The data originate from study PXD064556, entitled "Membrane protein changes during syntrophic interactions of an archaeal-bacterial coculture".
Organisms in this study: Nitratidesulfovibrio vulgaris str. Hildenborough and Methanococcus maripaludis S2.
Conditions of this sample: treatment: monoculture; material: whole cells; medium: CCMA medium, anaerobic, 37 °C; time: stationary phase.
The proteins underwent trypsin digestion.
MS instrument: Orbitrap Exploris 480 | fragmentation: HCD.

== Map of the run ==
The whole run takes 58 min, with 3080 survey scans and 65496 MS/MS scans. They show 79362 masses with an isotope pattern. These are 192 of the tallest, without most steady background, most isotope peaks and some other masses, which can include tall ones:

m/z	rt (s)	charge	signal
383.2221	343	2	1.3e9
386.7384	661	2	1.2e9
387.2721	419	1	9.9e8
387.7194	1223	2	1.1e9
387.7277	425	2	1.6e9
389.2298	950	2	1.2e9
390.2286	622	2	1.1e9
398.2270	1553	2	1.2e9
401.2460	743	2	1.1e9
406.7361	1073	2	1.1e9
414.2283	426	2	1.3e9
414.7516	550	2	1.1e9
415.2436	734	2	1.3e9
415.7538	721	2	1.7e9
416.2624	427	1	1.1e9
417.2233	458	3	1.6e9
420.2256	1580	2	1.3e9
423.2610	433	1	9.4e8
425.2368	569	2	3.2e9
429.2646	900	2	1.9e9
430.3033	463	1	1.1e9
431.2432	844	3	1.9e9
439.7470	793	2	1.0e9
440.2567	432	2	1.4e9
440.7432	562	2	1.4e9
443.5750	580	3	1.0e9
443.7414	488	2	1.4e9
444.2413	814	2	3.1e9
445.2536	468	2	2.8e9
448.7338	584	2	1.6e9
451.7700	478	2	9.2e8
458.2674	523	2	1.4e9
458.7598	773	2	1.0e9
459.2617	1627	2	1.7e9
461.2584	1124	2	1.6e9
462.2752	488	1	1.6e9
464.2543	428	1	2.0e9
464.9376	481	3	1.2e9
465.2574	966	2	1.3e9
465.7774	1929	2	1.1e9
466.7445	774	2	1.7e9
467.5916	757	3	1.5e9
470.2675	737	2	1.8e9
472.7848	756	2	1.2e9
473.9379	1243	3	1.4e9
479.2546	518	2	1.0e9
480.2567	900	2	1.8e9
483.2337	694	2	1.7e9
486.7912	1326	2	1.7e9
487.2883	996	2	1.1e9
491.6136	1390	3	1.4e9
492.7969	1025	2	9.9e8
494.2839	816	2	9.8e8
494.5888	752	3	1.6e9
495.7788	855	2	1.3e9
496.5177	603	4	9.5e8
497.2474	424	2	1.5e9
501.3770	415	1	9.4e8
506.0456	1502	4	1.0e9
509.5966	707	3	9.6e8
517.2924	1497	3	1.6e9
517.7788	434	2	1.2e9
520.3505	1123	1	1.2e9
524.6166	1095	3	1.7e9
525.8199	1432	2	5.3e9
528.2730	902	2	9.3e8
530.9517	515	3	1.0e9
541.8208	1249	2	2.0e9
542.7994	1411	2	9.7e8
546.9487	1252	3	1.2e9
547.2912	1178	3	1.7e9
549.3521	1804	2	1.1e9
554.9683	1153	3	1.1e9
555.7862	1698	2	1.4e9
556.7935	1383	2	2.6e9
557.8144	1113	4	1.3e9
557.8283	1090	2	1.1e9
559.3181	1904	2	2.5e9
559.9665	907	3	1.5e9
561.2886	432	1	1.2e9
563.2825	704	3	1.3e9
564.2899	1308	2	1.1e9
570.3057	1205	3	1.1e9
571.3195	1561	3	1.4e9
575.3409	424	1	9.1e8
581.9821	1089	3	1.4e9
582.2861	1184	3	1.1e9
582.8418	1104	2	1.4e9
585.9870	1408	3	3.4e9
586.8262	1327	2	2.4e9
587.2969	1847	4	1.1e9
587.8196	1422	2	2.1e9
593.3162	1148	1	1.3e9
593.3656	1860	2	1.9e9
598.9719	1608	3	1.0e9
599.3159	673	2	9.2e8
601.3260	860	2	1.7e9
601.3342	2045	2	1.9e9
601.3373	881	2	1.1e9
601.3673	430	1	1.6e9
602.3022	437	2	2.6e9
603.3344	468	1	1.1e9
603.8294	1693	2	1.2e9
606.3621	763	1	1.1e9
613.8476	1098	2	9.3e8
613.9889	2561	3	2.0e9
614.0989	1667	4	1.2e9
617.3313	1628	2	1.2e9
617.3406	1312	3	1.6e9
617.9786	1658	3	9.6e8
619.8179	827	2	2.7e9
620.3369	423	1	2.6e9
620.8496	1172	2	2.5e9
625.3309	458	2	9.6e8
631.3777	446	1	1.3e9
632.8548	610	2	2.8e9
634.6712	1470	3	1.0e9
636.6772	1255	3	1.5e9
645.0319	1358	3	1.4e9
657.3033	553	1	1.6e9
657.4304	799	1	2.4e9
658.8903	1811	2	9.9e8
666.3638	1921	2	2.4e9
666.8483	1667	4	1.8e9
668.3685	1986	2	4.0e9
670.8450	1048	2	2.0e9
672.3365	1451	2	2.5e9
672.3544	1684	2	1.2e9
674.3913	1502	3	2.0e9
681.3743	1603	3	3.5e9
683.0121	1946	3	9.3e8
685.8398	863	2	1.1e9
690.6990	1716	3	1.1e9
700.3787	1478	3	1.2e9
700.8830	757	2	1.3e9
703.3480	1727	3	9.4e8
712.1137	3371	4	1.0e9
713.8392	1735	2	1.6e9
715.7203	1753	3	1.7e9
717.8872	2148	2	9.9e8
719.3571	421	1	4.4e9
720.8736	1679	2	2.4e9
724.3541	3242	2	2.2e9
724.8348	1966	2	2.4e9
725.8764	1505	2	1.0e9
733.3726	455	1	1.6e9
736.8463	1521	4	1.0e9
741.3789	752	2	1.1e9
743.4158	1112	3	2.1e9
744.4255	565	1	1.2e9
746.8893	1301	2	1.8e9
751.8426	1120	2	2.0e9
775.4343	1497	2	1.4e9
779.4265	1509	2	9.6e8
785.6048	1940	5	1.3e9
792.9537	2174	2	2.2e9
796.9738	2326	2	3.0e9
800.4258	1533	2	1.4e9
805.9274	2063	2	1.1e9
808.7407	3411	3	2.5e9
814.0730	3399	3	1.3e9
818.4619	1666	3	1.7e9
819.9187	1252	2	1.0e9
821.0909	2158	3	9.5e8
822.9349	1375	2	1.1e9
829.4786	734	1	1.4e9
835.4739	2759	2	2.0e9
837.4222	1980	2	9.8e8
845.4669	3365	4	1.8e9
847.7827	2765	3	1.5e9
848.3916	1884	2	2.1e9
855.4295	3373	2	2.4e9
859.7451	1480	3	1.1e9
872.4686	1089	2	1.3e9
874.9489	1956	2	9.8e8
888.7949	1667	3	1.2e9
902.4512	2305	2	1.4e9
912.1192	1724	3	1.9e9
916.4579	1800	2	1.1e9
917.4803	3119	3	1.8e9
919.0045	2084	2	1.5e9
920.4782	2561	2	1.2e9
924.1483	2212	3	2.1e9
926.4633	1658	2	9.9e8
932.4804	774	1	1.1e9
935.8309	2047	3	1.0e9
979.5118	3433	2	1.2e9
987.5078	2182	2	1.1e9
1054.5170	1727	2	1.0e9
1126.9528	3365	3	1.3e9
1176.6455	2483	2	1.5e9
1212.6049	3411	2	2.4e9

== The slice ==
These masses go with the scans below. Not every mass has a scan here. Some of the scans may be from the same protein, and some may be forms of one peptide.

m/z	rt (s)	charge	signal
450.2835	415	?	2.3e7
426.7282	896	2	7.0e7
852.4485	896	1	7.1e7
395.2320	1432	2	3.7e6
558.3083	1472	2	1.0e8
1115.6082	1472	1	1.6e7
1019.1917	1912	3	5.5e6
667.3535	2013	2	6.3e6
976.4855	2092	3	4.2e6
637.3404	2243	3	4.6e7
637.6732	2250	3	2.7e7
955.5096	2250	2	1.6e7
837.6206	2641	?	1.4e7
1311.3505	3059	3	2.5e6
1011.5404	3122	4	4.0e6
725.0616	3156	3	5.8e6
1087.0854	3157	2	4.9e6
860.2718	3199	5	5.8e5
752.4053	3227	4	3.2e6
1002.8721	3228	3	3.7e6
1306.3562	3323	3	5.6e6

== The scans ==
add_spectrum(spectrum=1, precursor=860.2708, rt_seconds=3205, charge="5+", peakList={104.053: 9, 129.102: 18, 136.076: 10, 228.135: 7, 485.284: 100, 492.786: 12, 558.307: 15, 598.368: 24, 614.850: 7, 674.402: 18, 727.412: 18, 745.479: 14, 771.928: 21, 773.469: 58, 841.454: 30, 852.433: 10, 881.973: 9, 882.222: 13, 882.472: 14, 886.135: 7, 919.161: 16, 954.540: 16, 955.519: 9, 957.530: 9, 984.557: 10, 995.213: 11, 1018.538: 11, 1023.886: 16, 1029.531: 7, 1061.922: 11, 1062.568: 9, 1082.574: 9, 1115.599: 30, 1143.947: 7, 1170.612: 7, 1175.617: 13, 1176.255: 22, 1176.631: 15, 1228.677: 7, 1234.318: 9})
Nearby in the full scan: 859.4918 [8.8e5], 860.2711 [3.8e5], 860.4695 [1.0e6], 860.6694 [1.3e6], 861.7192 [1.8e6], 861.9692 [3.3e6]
Marked peaks:
485.28: y4
598.37: y5 +I
727.41: y6 +E
841.45: y7 +N
954.54: y8 +L
886.14: y23+++
919.16: y24+++ +V
1023.89: y27+++ +SNL
1175.62: y32+++
674.40: b5
773.47: b6 +V
984.56: b9 +PGG
492.79: b9++
1115.60: b10 +M
558.31: b10++
614.85: b11++ +L
771.93: b14++ +SNL
228.14: internal QV
104.05: imm. M
136.08: imm. Y
Match: ILRYQVPGGMLSNLVSQLKEQGALDKFEEVLNEIPNVR
Confidence in the match: probable, 90%

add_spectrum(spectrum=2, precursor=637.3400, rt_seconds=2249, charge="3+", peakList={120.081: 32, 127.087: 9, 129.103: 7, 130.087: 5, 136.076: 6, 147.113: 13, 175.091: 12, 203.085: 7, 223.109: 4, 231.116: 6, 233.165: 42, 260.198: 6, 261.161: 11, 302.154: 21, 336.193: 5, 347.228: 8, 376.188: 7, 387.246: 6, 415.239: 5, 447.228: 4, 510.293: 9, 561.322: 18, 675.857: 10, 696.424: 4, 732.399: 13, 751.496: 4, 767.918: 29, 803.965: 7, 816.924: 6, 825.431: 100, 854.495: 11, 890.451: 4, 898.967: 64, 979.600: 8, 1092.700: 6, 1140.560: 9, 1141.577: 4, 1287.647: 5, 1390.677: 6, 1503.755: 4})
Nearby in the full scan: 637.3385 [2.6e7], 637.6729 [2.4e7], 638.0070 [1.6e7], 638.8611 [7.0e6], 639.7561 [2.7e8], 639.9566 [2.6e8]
Marked peaks:
147.11: y1 +K
260.20: y2 +I
347.23: y3 +S
510.29: y4 +Y
561.32: y9++
675.86: y11++ +ND
732.40: y12++ +L
767.92: y13++ +A
825.43: y14++ +D
898.97: y15++ +F
261.16: b2 +IF
376.19: b3 +D
447.23: b4 +A
129.10: y1-H2O
130.09: y1-NH3
816.92: y14-NH3++
890.45: y15-NH3++
233.17: a2
120.08: imm. F
136.08: imm. Y
Match: IFDALNDIRNVEYSIK
Confidence in the match: confident, 99%

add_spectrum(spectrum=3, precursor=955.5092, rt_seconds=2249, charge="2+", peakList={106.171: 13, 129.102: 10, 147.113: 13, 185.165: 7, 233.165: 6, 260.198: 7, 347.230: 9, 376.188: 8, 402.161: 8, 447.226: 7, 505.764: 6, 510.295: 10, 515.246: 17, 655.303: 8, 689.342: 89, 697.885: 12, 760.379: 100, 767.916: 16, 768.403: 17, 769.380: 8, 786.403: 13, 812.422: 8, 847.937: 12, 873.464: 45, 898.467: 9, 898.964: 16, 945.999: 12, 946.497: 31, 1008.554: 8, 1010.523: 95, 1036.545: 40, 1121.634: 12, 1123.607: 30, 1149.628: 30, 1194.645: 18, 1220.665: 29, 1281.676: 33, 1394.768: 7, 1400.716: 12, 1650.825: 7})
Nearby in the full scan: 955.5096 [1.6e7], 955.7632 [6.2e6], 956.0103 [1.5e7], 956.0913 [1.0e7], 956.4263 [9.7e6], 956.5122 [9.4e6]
Same neutral mass as scan 2, at another charge and at about the same time. The peaks in common include that scan's b3, b4, y1, y2, y3, y4, y13++ and y15++.
Marked peaks:
147.11: y1 +K
260.20: y2 +I
347.23: y3 +S
510.30: y4 +Y
1008.55: y8
1121.63: y9 +I
767.92: y13++
898.96: y15++ +FD
376.19: b3 +IFD
447.23: b4 +A
1400.72: b12
1650.83: b14 +YS
129.10: y1-H2O
233.17: a2
946.50: precursor-H2O++
Match: IFDALNDIRNVEYSIK
Confidence in the match: confident, 99%

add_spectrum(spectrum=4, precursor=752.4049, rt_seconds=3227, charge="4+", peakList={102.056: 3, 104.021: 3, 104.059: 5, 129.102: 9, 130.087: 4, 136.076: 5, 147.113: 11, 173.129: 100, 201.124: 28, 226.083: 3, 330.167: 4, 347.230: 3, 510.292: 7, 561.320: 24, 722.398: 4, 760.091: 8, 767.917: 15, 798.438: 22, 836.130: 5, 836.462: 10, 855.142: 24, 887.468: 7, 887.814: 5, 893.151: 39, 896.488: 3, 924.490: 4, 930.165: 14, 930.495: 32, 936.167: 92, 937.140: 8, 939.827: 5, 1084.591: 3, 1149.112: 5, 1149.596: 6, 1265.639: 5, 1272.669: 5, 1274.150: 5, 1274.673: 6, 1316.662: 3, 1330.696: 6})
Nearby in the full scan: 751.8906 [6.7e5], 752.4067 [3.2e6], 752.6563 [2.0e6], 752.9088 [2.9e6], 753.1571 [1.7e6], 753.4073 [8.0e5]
Against scan 3, the neutral mass is about 1096.59 Da heavier. The peaks in common include that scan's y1, y3, y4 and y13++.
Marked peaks:
147.11: y1 +K
347.23: y3 +SI
510.29: y4 +Y
561.32: y9++
767.92: y13++
722.40: y18+++
760.09: y19+++ +I
798.44: y20+++ +D
836.13: y21+++ +I
855.14: y22+++ +G
893.15: y23+++ +N
936.17: y24+++ +E
201.12: b2 +SI
330.17: b3 +E
1330.70: b23++
887.47: b23+++
129.10: y1-H2O
130.09: y1-NH3
173.13: a2
102.06: imm. E
136.08: imm. Y
836.46: y21+++ isotope
Match: SIENGIDIVRIFDALNDIRNVEYSIK
Confidence in the match: probable, 90%

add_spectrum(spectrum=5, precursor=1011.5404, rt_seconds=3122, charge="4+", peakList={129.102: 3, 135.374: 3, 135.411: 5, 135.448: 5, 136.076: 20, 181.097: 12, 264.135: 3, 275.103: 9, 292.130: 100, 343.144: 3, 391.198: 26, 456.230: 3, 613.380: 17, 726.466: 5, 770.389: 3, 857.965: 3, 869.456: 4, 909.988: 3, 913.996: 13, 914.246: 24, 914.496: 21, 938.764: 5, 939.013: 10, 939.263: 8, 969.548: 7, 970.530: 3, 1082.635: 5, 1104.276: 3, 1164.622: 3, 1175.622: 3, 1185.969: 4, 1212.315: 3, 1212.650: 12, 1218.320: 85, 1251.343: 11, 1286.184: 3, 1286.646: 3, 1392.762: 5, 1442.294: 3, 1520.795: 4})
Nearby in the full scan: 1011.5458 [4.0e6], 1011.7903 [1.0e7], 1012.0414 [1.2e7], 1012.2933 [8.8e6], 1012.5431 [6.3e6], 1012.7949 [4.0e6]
Marked peaks:
613.38: y5
726.47: y6 +I
969.55: y8 +NE
1082.64: y9 +L
1164.62: y20++
1392.76: y24++
1442.29: y25++ +V
1104.28: y29+++
1185.97: y32+++ +GGM
1218.32: y33+++ +P
914.00: y33++++
1251.34: y34+++ +V
938.76: y34++++
292.13: b2 +YQ
391.20: b3 +V
129.10: y1-H2O
275.10: b2-NH3
264.14: a2
343.14: internal PGGM
456.23: internal PGGML
136.08: imm. Y
914.25: y33++++ isotope
914.50: y33++++ 2nd isotope
939.01: y34++++ isotope
939.26: y34++++ 2nd isotope
Match: YQVPGGMLSNLVSQLKEQGALDKFEEVLNEIPNVRK
Confidence in the match: probable, 90%

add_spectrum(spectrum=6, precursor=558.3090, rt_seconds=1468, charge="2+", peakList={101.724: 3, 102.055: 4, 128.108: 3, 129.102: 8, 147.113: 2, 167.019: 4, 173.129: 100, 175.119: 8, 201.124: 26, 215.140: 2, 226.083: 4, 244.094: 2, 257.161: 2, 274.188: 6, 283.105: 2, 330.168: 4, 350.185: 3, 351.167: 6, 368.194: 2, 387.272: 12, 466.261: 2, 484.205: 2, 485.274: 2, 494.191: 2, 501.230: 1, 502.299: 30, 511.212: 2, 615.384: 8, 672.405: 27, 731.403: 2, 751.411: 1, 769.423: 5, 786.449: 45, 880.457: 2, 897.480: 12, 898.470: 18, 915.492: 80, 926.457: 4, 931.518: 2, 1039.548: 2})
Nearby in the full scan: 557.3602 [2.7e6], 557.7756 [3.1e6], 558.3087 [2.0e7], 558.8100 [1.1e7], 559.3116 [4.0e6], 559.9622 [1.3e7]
Marked peaks:
175.12: y1 +R
274.19: y2 +V
387.27: y3 +I
502.30: y4 +D
615.38: y5 +I
672.41: y6 +G
786.45: y7 +N
915.49: y8 +E
201.12: b2 +SI
330.17: b3 +E
501.23: b5 +NG
257.16: y2-NH3
485.27: y4-NH3
769.42: y7-NH3
897.48: y8-H2O
898.47: y8-NH3
484.21: b5-NH3
173.13: a2
226.08: internal EN-H2O
244.09: internal EN
102.06: imm. E
Match: SIENGIDIVR
Confidence in the match: confident, 99%

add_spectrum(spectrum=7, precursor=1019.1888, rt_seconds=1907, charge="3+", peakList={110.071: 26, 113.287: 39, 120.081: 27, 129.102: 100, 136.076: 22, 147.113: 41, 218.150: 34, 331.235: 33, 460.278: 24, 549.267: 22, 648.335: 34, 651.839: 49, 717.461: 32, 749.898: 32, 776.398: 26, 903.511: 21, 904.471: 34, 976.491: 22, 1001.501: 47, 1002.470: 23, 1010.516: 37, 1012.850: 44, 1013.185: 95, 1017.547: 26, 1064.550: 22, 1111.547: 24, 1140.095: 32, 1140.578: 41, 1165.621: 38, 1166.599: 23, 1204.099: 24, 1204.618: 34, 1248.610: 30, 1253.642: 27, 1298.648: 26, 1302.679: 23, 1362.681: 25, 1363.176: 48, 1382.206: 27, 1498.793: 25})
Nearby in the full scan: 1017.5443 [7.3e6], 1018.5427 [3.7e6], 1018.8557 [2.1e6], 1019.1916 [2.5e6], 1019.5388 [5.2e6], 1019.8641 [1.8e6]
Marked peaks:
147.11: y1 +K
218.15: y2 +A
331.24: y3 +L
460.28: y4 +E
1064.55: y9
1165.62: y10 +T
1302.68: y11 +H
651.84: y11++
1498.79: y13 +PV
749.90: y13++
1140.10: y21++
1204.10: y22++ +Q
1253.64: y23++ +V
1382.21: y26++ +GAE
549.27: b5
648.34: b6 +V
776.40: b7 +Q
1017.55: b10 +GAI
1248.61: b23++
1362.68: b25++ +VE
129.10: y1-H2O
1010.52: y18-H2O++
1012.85: precursor-H2O+++
1013.19: precursor-NH3+++
110.07: imm. H
120.08: imm. F
136.08: imm. Y
1363.18: b25++ isotope
Match: KYGAEVQGAISYTTSPVHTTEQFVELAK picked at isotope +1
Confidence in the match: probable, 95%

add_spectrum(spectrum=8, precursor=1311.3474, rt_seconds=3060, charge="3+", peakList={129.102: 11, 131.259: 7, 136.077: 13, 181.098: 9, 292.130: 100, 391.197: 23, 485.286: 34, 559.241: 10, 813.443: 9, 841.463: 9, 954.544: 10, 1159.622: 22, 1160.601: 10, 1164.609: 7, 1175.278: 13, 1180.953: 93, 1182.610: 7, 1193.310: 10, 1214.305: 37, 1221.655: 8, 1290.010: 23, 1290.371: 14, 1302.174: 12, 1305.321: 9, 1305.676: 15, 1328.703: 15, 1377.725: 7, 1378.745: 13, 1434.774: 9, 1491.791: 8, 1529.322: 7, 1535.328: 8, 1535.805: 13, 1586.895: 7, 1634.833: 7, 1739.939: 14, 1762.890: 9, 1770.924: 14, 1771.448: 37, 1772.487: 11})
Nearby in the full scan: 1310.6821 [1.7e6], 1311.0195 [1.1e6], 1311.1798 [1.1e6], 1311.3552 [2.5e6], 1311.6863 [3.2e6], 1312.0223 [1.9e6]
Marked peaks:
485.29: y4
841.46: y7 +NEI
954.54: y8 +L
1164.61: y20++
1328.70: y23++ +SQL
1434.77: y25++ +LV
1491.79: y26++ +N
1535.33: y27++ +S
1770.92: y32++
1180.95: y32+++
292.13: b2 +YQ
391.20: b3 +V
1302.17: b24-NH3++
1305.32: precursor-NH3+++
136.08: imm. Y
Match: YQVPGGM[Oxidation]LSNLVSQLKEQGALDKFEEVLNEIPNVR picked at isotope +1
Confidence in the match: likely, 80%
Runners-up: YQVPGGM[Oxidation]LSNLVSQLKEQGALDKFEEVLDEIPNVR [unlikely, 10%]
The evidence is split between these peptides.

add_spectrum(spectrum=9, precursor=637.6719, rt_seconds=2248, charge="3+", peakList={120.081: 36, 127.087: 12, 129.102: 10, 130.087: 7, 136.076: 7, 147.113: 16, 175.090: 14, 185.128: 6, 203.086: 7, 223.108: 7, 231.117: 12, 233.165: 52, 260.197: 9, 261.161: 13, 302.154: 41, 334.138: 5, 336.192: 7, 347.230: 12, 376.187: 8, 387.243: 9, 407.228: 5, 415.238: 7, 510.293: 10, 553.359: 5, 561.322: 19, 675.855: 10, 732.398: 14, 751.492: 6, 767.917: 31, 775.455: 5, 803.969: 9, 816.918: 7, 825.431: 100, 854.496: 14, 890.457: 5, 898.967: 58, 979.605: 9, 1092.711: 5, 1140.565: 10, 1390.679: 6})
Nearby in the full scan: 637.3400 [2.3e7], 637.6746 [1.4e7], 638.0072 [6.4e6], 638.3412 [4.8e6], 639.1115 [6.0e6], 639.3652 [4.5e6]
Marked peaks:
147.11: y1 +K
260.20: y2 +I
347.23: y3 +S
510.29: y4 +Y
561.32: y9++
675.86: y11++ +ND
732.40: y12++ +L
767.92: y13++ +A
825.43: y14++ +D
898.97: y15++ +F
261.16: b2 +IF
376.19: b3 +D
129.10: y1-H2O
130.09: y1-NH3
890.46: y15-NH3++
233.17: a2
185.13: internal AL
334.14: internal FDA
120.08: imm. F
136.08: imm. Y
Match: IFDALNDIRNVEYSIK picked at isotope +1
Confidence in the match: confident, 99%

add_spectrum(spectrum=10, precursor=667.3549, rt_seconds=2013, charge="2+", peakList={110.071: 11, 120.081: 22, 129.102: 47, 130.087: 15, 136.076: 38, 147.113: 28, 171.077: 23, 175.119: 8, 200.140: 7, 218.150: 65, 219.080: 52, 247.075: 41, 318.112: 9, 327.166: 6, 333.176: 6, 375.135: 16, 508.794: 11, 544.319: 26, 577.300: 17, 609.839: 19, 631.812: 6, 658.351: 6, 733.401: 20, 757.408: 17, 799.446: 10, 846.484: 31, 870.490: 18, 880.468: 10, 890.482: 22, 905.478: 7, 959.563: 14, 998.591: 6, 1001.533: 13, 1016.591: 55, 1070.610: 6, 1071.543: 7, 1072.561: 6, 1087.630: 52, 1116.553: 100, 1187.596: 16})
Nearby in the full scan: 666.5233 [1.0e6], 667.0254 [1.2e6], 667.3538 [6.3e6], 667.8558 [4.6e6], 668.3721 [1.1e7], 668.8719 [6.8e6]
Marked peaks:
147.11: y1 +K
218.15: y2 +A
333.18: y3 +D
577.30: y5 +PF
733.40: y6 +R
846.48: y7 +L
959.56: y8 +L
1016.59: y9 +G
508.79: y9++
1087.63: y10 +A
544.32: y10++
609.84: y11++ +M
247.08: b2 +DM
318.11: b3 +A
375.14: b4 +G
757.41: b7 +LLR
1001.53: b9 +PF
1116.55: b10 +D
1187.60: b11 +A
129.10: y1-H2O
130.09: y1-NH3
200.14: y2-H2O
1070.61: y10-NH3
219.08: a2
658.35: precursor-H2O++
120.08: imm. F
Match: DMAGLLRPFDAK
Confidence in the match: confident, 99%

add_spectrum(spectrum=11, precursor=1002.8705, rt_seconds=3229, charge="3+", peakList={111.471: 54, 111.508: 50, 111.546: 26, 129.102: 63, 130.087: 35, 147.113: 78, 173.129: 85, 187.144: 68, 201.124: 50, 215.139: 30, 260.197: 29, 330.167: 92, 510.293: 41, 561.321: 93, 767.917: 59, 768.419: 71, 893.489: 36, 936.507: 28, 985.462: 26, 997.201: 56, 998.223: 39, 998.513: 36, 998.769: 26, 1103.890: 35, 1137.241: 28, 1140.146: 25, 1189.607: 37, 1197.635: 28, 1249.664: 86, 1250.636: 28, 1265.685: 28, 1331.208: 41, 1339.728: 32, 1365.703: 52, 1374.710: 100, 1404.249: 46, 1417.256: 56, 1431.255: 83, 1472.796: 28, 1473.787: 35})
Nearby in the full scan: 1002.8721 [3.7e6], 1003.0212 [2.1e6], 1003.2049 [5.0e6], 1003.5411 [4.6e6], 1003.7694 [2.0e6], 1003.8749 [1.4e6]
Same neutral mass as scan 4, at another charge and at about the same time. Recurring here: that scan's b2, b3, y1, y4, y9++ and y13++.
Marked peaks:
147.11: y1 +K
260.20: y2 +I
510.29: y4 +YS
561.32: y9++
767.92: y13++
201.12: b2 +SI
330.17: b3 +E
129.10: y1-H2O
130.09: y1-NH3
1365.70: b24-NH3++
173.13: a2
997.20: precursor-NH3+++
768.42: y13++ isotope
Match: SIENGIDIVRIFDALNDIRNVEYSIK
Confidence in the match: probable, 90%

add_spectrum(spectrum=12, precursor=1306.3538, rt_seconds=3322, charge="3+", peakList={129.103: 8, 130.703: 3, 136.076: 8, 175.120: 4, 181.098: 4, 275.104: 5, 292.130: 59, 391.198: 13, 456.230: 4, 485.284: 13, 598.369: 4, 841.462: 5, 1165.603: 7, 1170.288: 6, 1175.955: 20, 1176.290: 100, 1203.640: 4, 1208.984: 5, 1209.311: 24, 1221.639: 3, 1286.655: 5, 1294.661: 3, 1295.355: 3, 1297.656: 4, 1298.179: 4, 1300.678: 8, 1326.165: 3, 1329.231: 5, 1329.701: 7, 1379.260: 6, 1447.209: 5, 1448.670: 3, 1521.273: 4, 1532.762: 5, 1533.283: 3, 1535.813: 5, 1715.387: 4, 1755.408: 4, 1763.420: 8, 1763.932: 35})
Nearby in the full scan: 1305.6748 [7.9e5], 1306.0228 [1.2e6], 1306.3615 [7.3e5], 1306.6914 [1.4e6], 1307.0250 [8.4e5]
Marked peaks:
175.12: y1 +R
485.28: y4 +PNV
598.37: y5 +I
1221.64: y21++
1535.81: y27++
1763.42: y32++
1175.96: y32+++
292.13: b2 +YQ
391.20: b3 +V
1294.66: y11-H2O
275.10: b2-NH3
456.23: internal PGGML
136.08: imm. Y
1176.29: y32+++ isotope
1763.93: y32++ isotope
Match: YQVPGGMLSNLVSQLKEQGALDKFEEVLDEIPNVR picked at isotope +1
Confidence in the match: possible, 40%
Runners-up: YQVPGGMLSNLVSQLKEQ[Deamidated]GALDKFEEVLDEIPNVR [unlikely, 10%]
Deamidation and a 13C precursor both add about 1 Da.

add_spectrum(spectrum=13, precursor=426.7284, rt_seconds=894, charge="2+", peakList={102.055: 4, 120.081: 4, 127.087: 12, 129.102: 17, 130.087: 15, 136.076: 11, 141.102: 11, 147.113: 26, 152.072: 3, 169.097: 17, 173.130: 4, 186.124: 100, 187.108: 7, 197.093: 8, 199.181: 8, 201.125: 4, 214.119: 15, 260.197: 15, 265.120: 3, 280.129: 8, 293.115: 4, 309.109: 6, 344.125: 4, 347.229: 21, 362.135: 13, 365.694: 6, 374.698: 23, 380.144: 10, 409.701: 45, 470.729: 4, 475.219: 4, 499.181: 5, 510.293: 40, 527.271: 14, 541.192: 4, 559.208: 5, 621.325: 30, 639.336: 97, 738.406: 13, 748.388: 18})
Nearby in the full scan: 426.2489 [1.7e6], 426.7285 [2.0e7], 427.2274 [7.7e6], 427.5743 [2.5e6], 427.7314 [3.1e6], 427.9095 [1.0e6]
Relative to scan 2, the neutral mass is about 1057.56 Da lighter. The peaks in common include that scan's y1, y2, y3 and y4.
Marked peaks:
147.11: y1 +K
260.20: y2 +I
347.23: y3 +S
510.29: y4 +Y
639.34: y5 +E
738.41: y6 +V
214.12: b2 +NV
129.10: y1-H2O
130.09: y1-NH3
621.33: y5-H2O
197.09: b2-NH3
186.12: a2
173.13: internal SI-CO
201.13: internal SI
265.12: internal EY-CO
293.12: internal EY
362.14: internal EYS-H2O
380.14: internal EYS
102.06: imm. E
136.08: imm. Y
Match: NVEYSIK
Confidence in the match: confident, 99%

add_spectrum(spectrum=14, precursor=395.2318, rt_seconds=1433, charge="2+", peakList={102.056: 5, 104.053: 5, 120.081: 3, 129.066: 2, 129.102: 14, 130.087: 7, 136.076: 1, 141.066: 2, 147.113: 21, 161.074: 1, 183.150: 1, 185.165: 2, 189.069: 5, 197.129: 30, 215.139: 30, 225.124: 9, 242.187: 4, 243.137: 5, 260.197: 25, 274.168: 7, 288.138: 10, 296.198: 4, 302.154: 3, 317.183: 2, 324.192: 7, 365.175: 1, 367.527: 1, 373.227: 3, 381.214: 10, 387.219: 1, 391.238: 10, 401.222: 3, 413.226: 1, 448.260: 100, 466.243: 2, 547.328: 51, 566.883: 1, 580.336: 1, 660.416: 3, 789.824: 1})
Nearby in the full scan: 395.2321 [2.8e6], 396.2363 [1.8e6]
Marked peaks:
147.11: y1 +K
260.20: y2 +L
391.24: y3 +M
448.26: y4 +G
547.33: y5 +V
274.17: y5++
660.42: y6 +L
243.14: b2 +EL
129.10: y1-H2O
130.09: y1-NH3
242.19: y2-H2O
373.23: y3-H2O
225.12: b2-H2O
324.19: b3-H2O
381.21: b4-H2O
102.06: a1
215.14: a2
161.07: internal GM-CO
189.07: internal GM
288.14: internal VGM
302.15: internal GML
401.22: internal LVGM
104.05: imm. M
Match: ELVGMLK
Confidence in the match: confident, 99%

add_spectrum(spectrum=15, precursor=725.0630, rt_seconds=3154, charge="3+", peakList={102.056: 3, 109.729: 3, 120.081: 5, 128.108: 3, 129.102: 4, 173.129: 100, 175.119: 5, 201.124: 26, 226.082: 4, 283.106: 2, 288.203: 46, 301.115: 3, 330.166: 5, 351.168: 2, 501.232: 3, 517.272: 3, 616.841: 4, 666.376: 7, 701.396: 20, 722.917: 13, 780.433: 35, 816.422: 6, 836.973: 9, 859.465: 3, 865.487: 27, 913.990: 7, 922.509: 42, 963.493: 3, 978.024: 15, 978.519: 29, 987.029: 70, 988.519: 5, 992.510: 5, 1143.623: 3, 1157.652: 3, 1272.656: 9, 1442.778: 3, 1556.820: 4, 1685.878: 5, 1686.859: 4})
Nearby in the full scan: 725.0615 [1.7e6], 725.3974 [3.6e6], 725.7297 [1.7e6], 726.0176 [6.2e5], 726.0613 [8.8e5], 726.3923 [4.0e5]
Against scan 6, this peptide measures about 1057.56 Da heavier. The peaks in common include that scan's b2, b3, b5 and y1.
Marked peaks:
175.12: y1 +R
288.20: y2 +I
517.27: y4 +ND
701.40: y6 +AL
816.42: y7 +D
963.49: y8 +F
616.84: y10++ +RI
666.38: y11++ +V
722.92: y12++ +I
780.43: y13++ +D
836.97: y14++ +I
865.49: y15++ +G
922.51: y16++ +N
987.03: y17++ +E
201.12: b2 +SI
330.17: b3 +E
501.23: b5 +NG
913.99: y16-NH3++
978.02: y17-H2O++
978.52: y17-NH3++
173.13: a2
283.11: internal ENG-H2O
301.12: internal ENG
102.06: imm. E
120.08: imm. F
Match: SIENGIDIVRIFDALNDIR
Confidence in the match: confident, 99%

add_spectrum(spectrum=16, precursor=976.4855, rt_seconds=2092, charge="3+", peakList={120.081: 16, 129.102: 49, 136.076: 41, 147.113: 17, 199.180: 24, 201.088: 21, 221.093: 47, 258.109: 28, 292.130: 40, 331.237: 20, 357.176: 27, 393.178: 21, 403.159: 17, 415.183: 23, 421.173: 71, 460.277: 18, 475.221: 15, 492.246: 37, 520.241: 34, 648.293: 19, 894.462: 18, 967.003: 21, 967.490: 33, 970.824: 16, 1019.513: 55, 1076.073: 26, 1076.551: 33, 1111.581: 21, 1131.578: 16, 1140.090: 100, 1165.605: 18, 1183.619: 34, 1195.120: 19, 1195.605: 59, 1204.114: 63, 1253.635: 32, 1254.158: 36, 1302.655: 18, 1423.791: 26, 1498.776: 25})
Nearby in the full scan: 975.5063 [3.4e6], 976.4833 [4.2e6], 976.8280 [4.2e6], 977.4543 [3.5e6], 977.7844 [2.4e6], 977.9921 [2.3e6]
Marked peaks:
147.11: y1 +K
331.24: y3 +LA
460.28: y4 +E
1165.61: y10
1302.66: y11 +H
1498.78: y13 +PV
894.46: y16++ +TTS
1019.51: y18++ +SY
1076.07: y19++ +I
1111.58: y20++ +A
1140.09: y21++ +G
1204.11: y22++ +Q
1253.64: y23++ +V
221.09: b2 +YG
292.13: b3 +A
421.17: b4 +E
520.24: b5 +V
648.29: b6 +Q
129.10: y1-H2O
967.00: y17-H2O++
967.49: y17-NH3++
1131.58: y21-NH3++
1195.12: y22-H2O++
1195.61: y22-NH3++
403.16: b4-H2O
393.18: a4
492.25: a5
201.09: internal AE
258.11: internal EQ
357.18: internal EVQ
120.08: imm. F
136.08: imm. Y
Match: YGAEVQGAISYTTSPVHTTEQFVELAK picked at isotope +1
Confidence in the match: probable, 95%

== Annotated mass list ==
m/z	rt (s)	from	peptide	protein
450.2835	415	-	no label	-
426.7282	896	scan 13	NVEYSIK	pycB
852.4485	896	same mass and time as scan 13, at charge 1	NVEYSIK	pycB
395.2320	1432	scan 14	ELVGMLK	pycB
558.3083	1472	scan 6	SIENGIDIVR	pycB
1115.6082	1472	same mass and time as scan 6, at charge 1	SIENGIDIVR	pycB
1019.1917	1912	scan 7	KYGAEVQGAISYTTSPVHTTEQFVELAK picked at isotope +1	pycB
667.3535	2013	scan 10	DMAGLLRPFDAK	pycB
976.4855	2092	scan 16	YGAEVQGAISYTTSPVHTTEQFVELAK picked at isotope +1	pycB
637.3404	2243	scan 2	IFDALNDIRNVEYSIK	pycB
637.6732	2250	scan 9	IFDALNDIRNVEYSIK picked at isotope +1	pycB
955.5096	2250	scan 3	IFDALNDIRNVEYSIK	pycB
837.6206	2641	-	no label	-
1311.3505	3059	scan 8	YQVPGGM[Oxidation]LSNLVSQLKEQGALDKFEEVLNEIPNVR picked at isotope +1 (uncertain)	pycB, if the peptide is right
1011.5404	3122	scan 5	YQVPGGMLSNLVSQLKEQGALDKFEEVLNEIPNVRK	pycB
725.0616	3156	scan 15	SIENGIDIVRIFDALNDIR	pycB
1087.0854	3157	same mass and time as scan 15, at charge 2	SIENGIDIVRIFDALNDIR	pycB
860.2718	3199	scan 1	ILRYQVPGGMLSNLVSQLKEQGALDKFEEVLNEIPNVR	pycB
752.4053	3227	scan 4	SIENGIDIVRIFDALNDIRNVEYSIK	pycB
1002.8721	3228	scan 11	SIENGIDIVRIFDALNDIRNVEYSIK	pycB
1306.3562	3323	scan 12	YQVPGGMLSNLVSQLKEQGALDKFEEVLDEIPNVR picked at isotope +1 (only a guess)	pycB (or a close relative), if the peptide is right

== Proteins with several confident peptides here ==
- Scans 1, 2, 3, 4, 5, 6, 7, 9, 10, 11, 13, 14, 15 and 16: 11 peptides of Pyruvate carboxylase subunit B (pycB, Q6M0D1). These scans cover residues 103-128, 132-159, 173-191 and 290-328 of its 569 residues. Scans 8 and 12 may belong here too.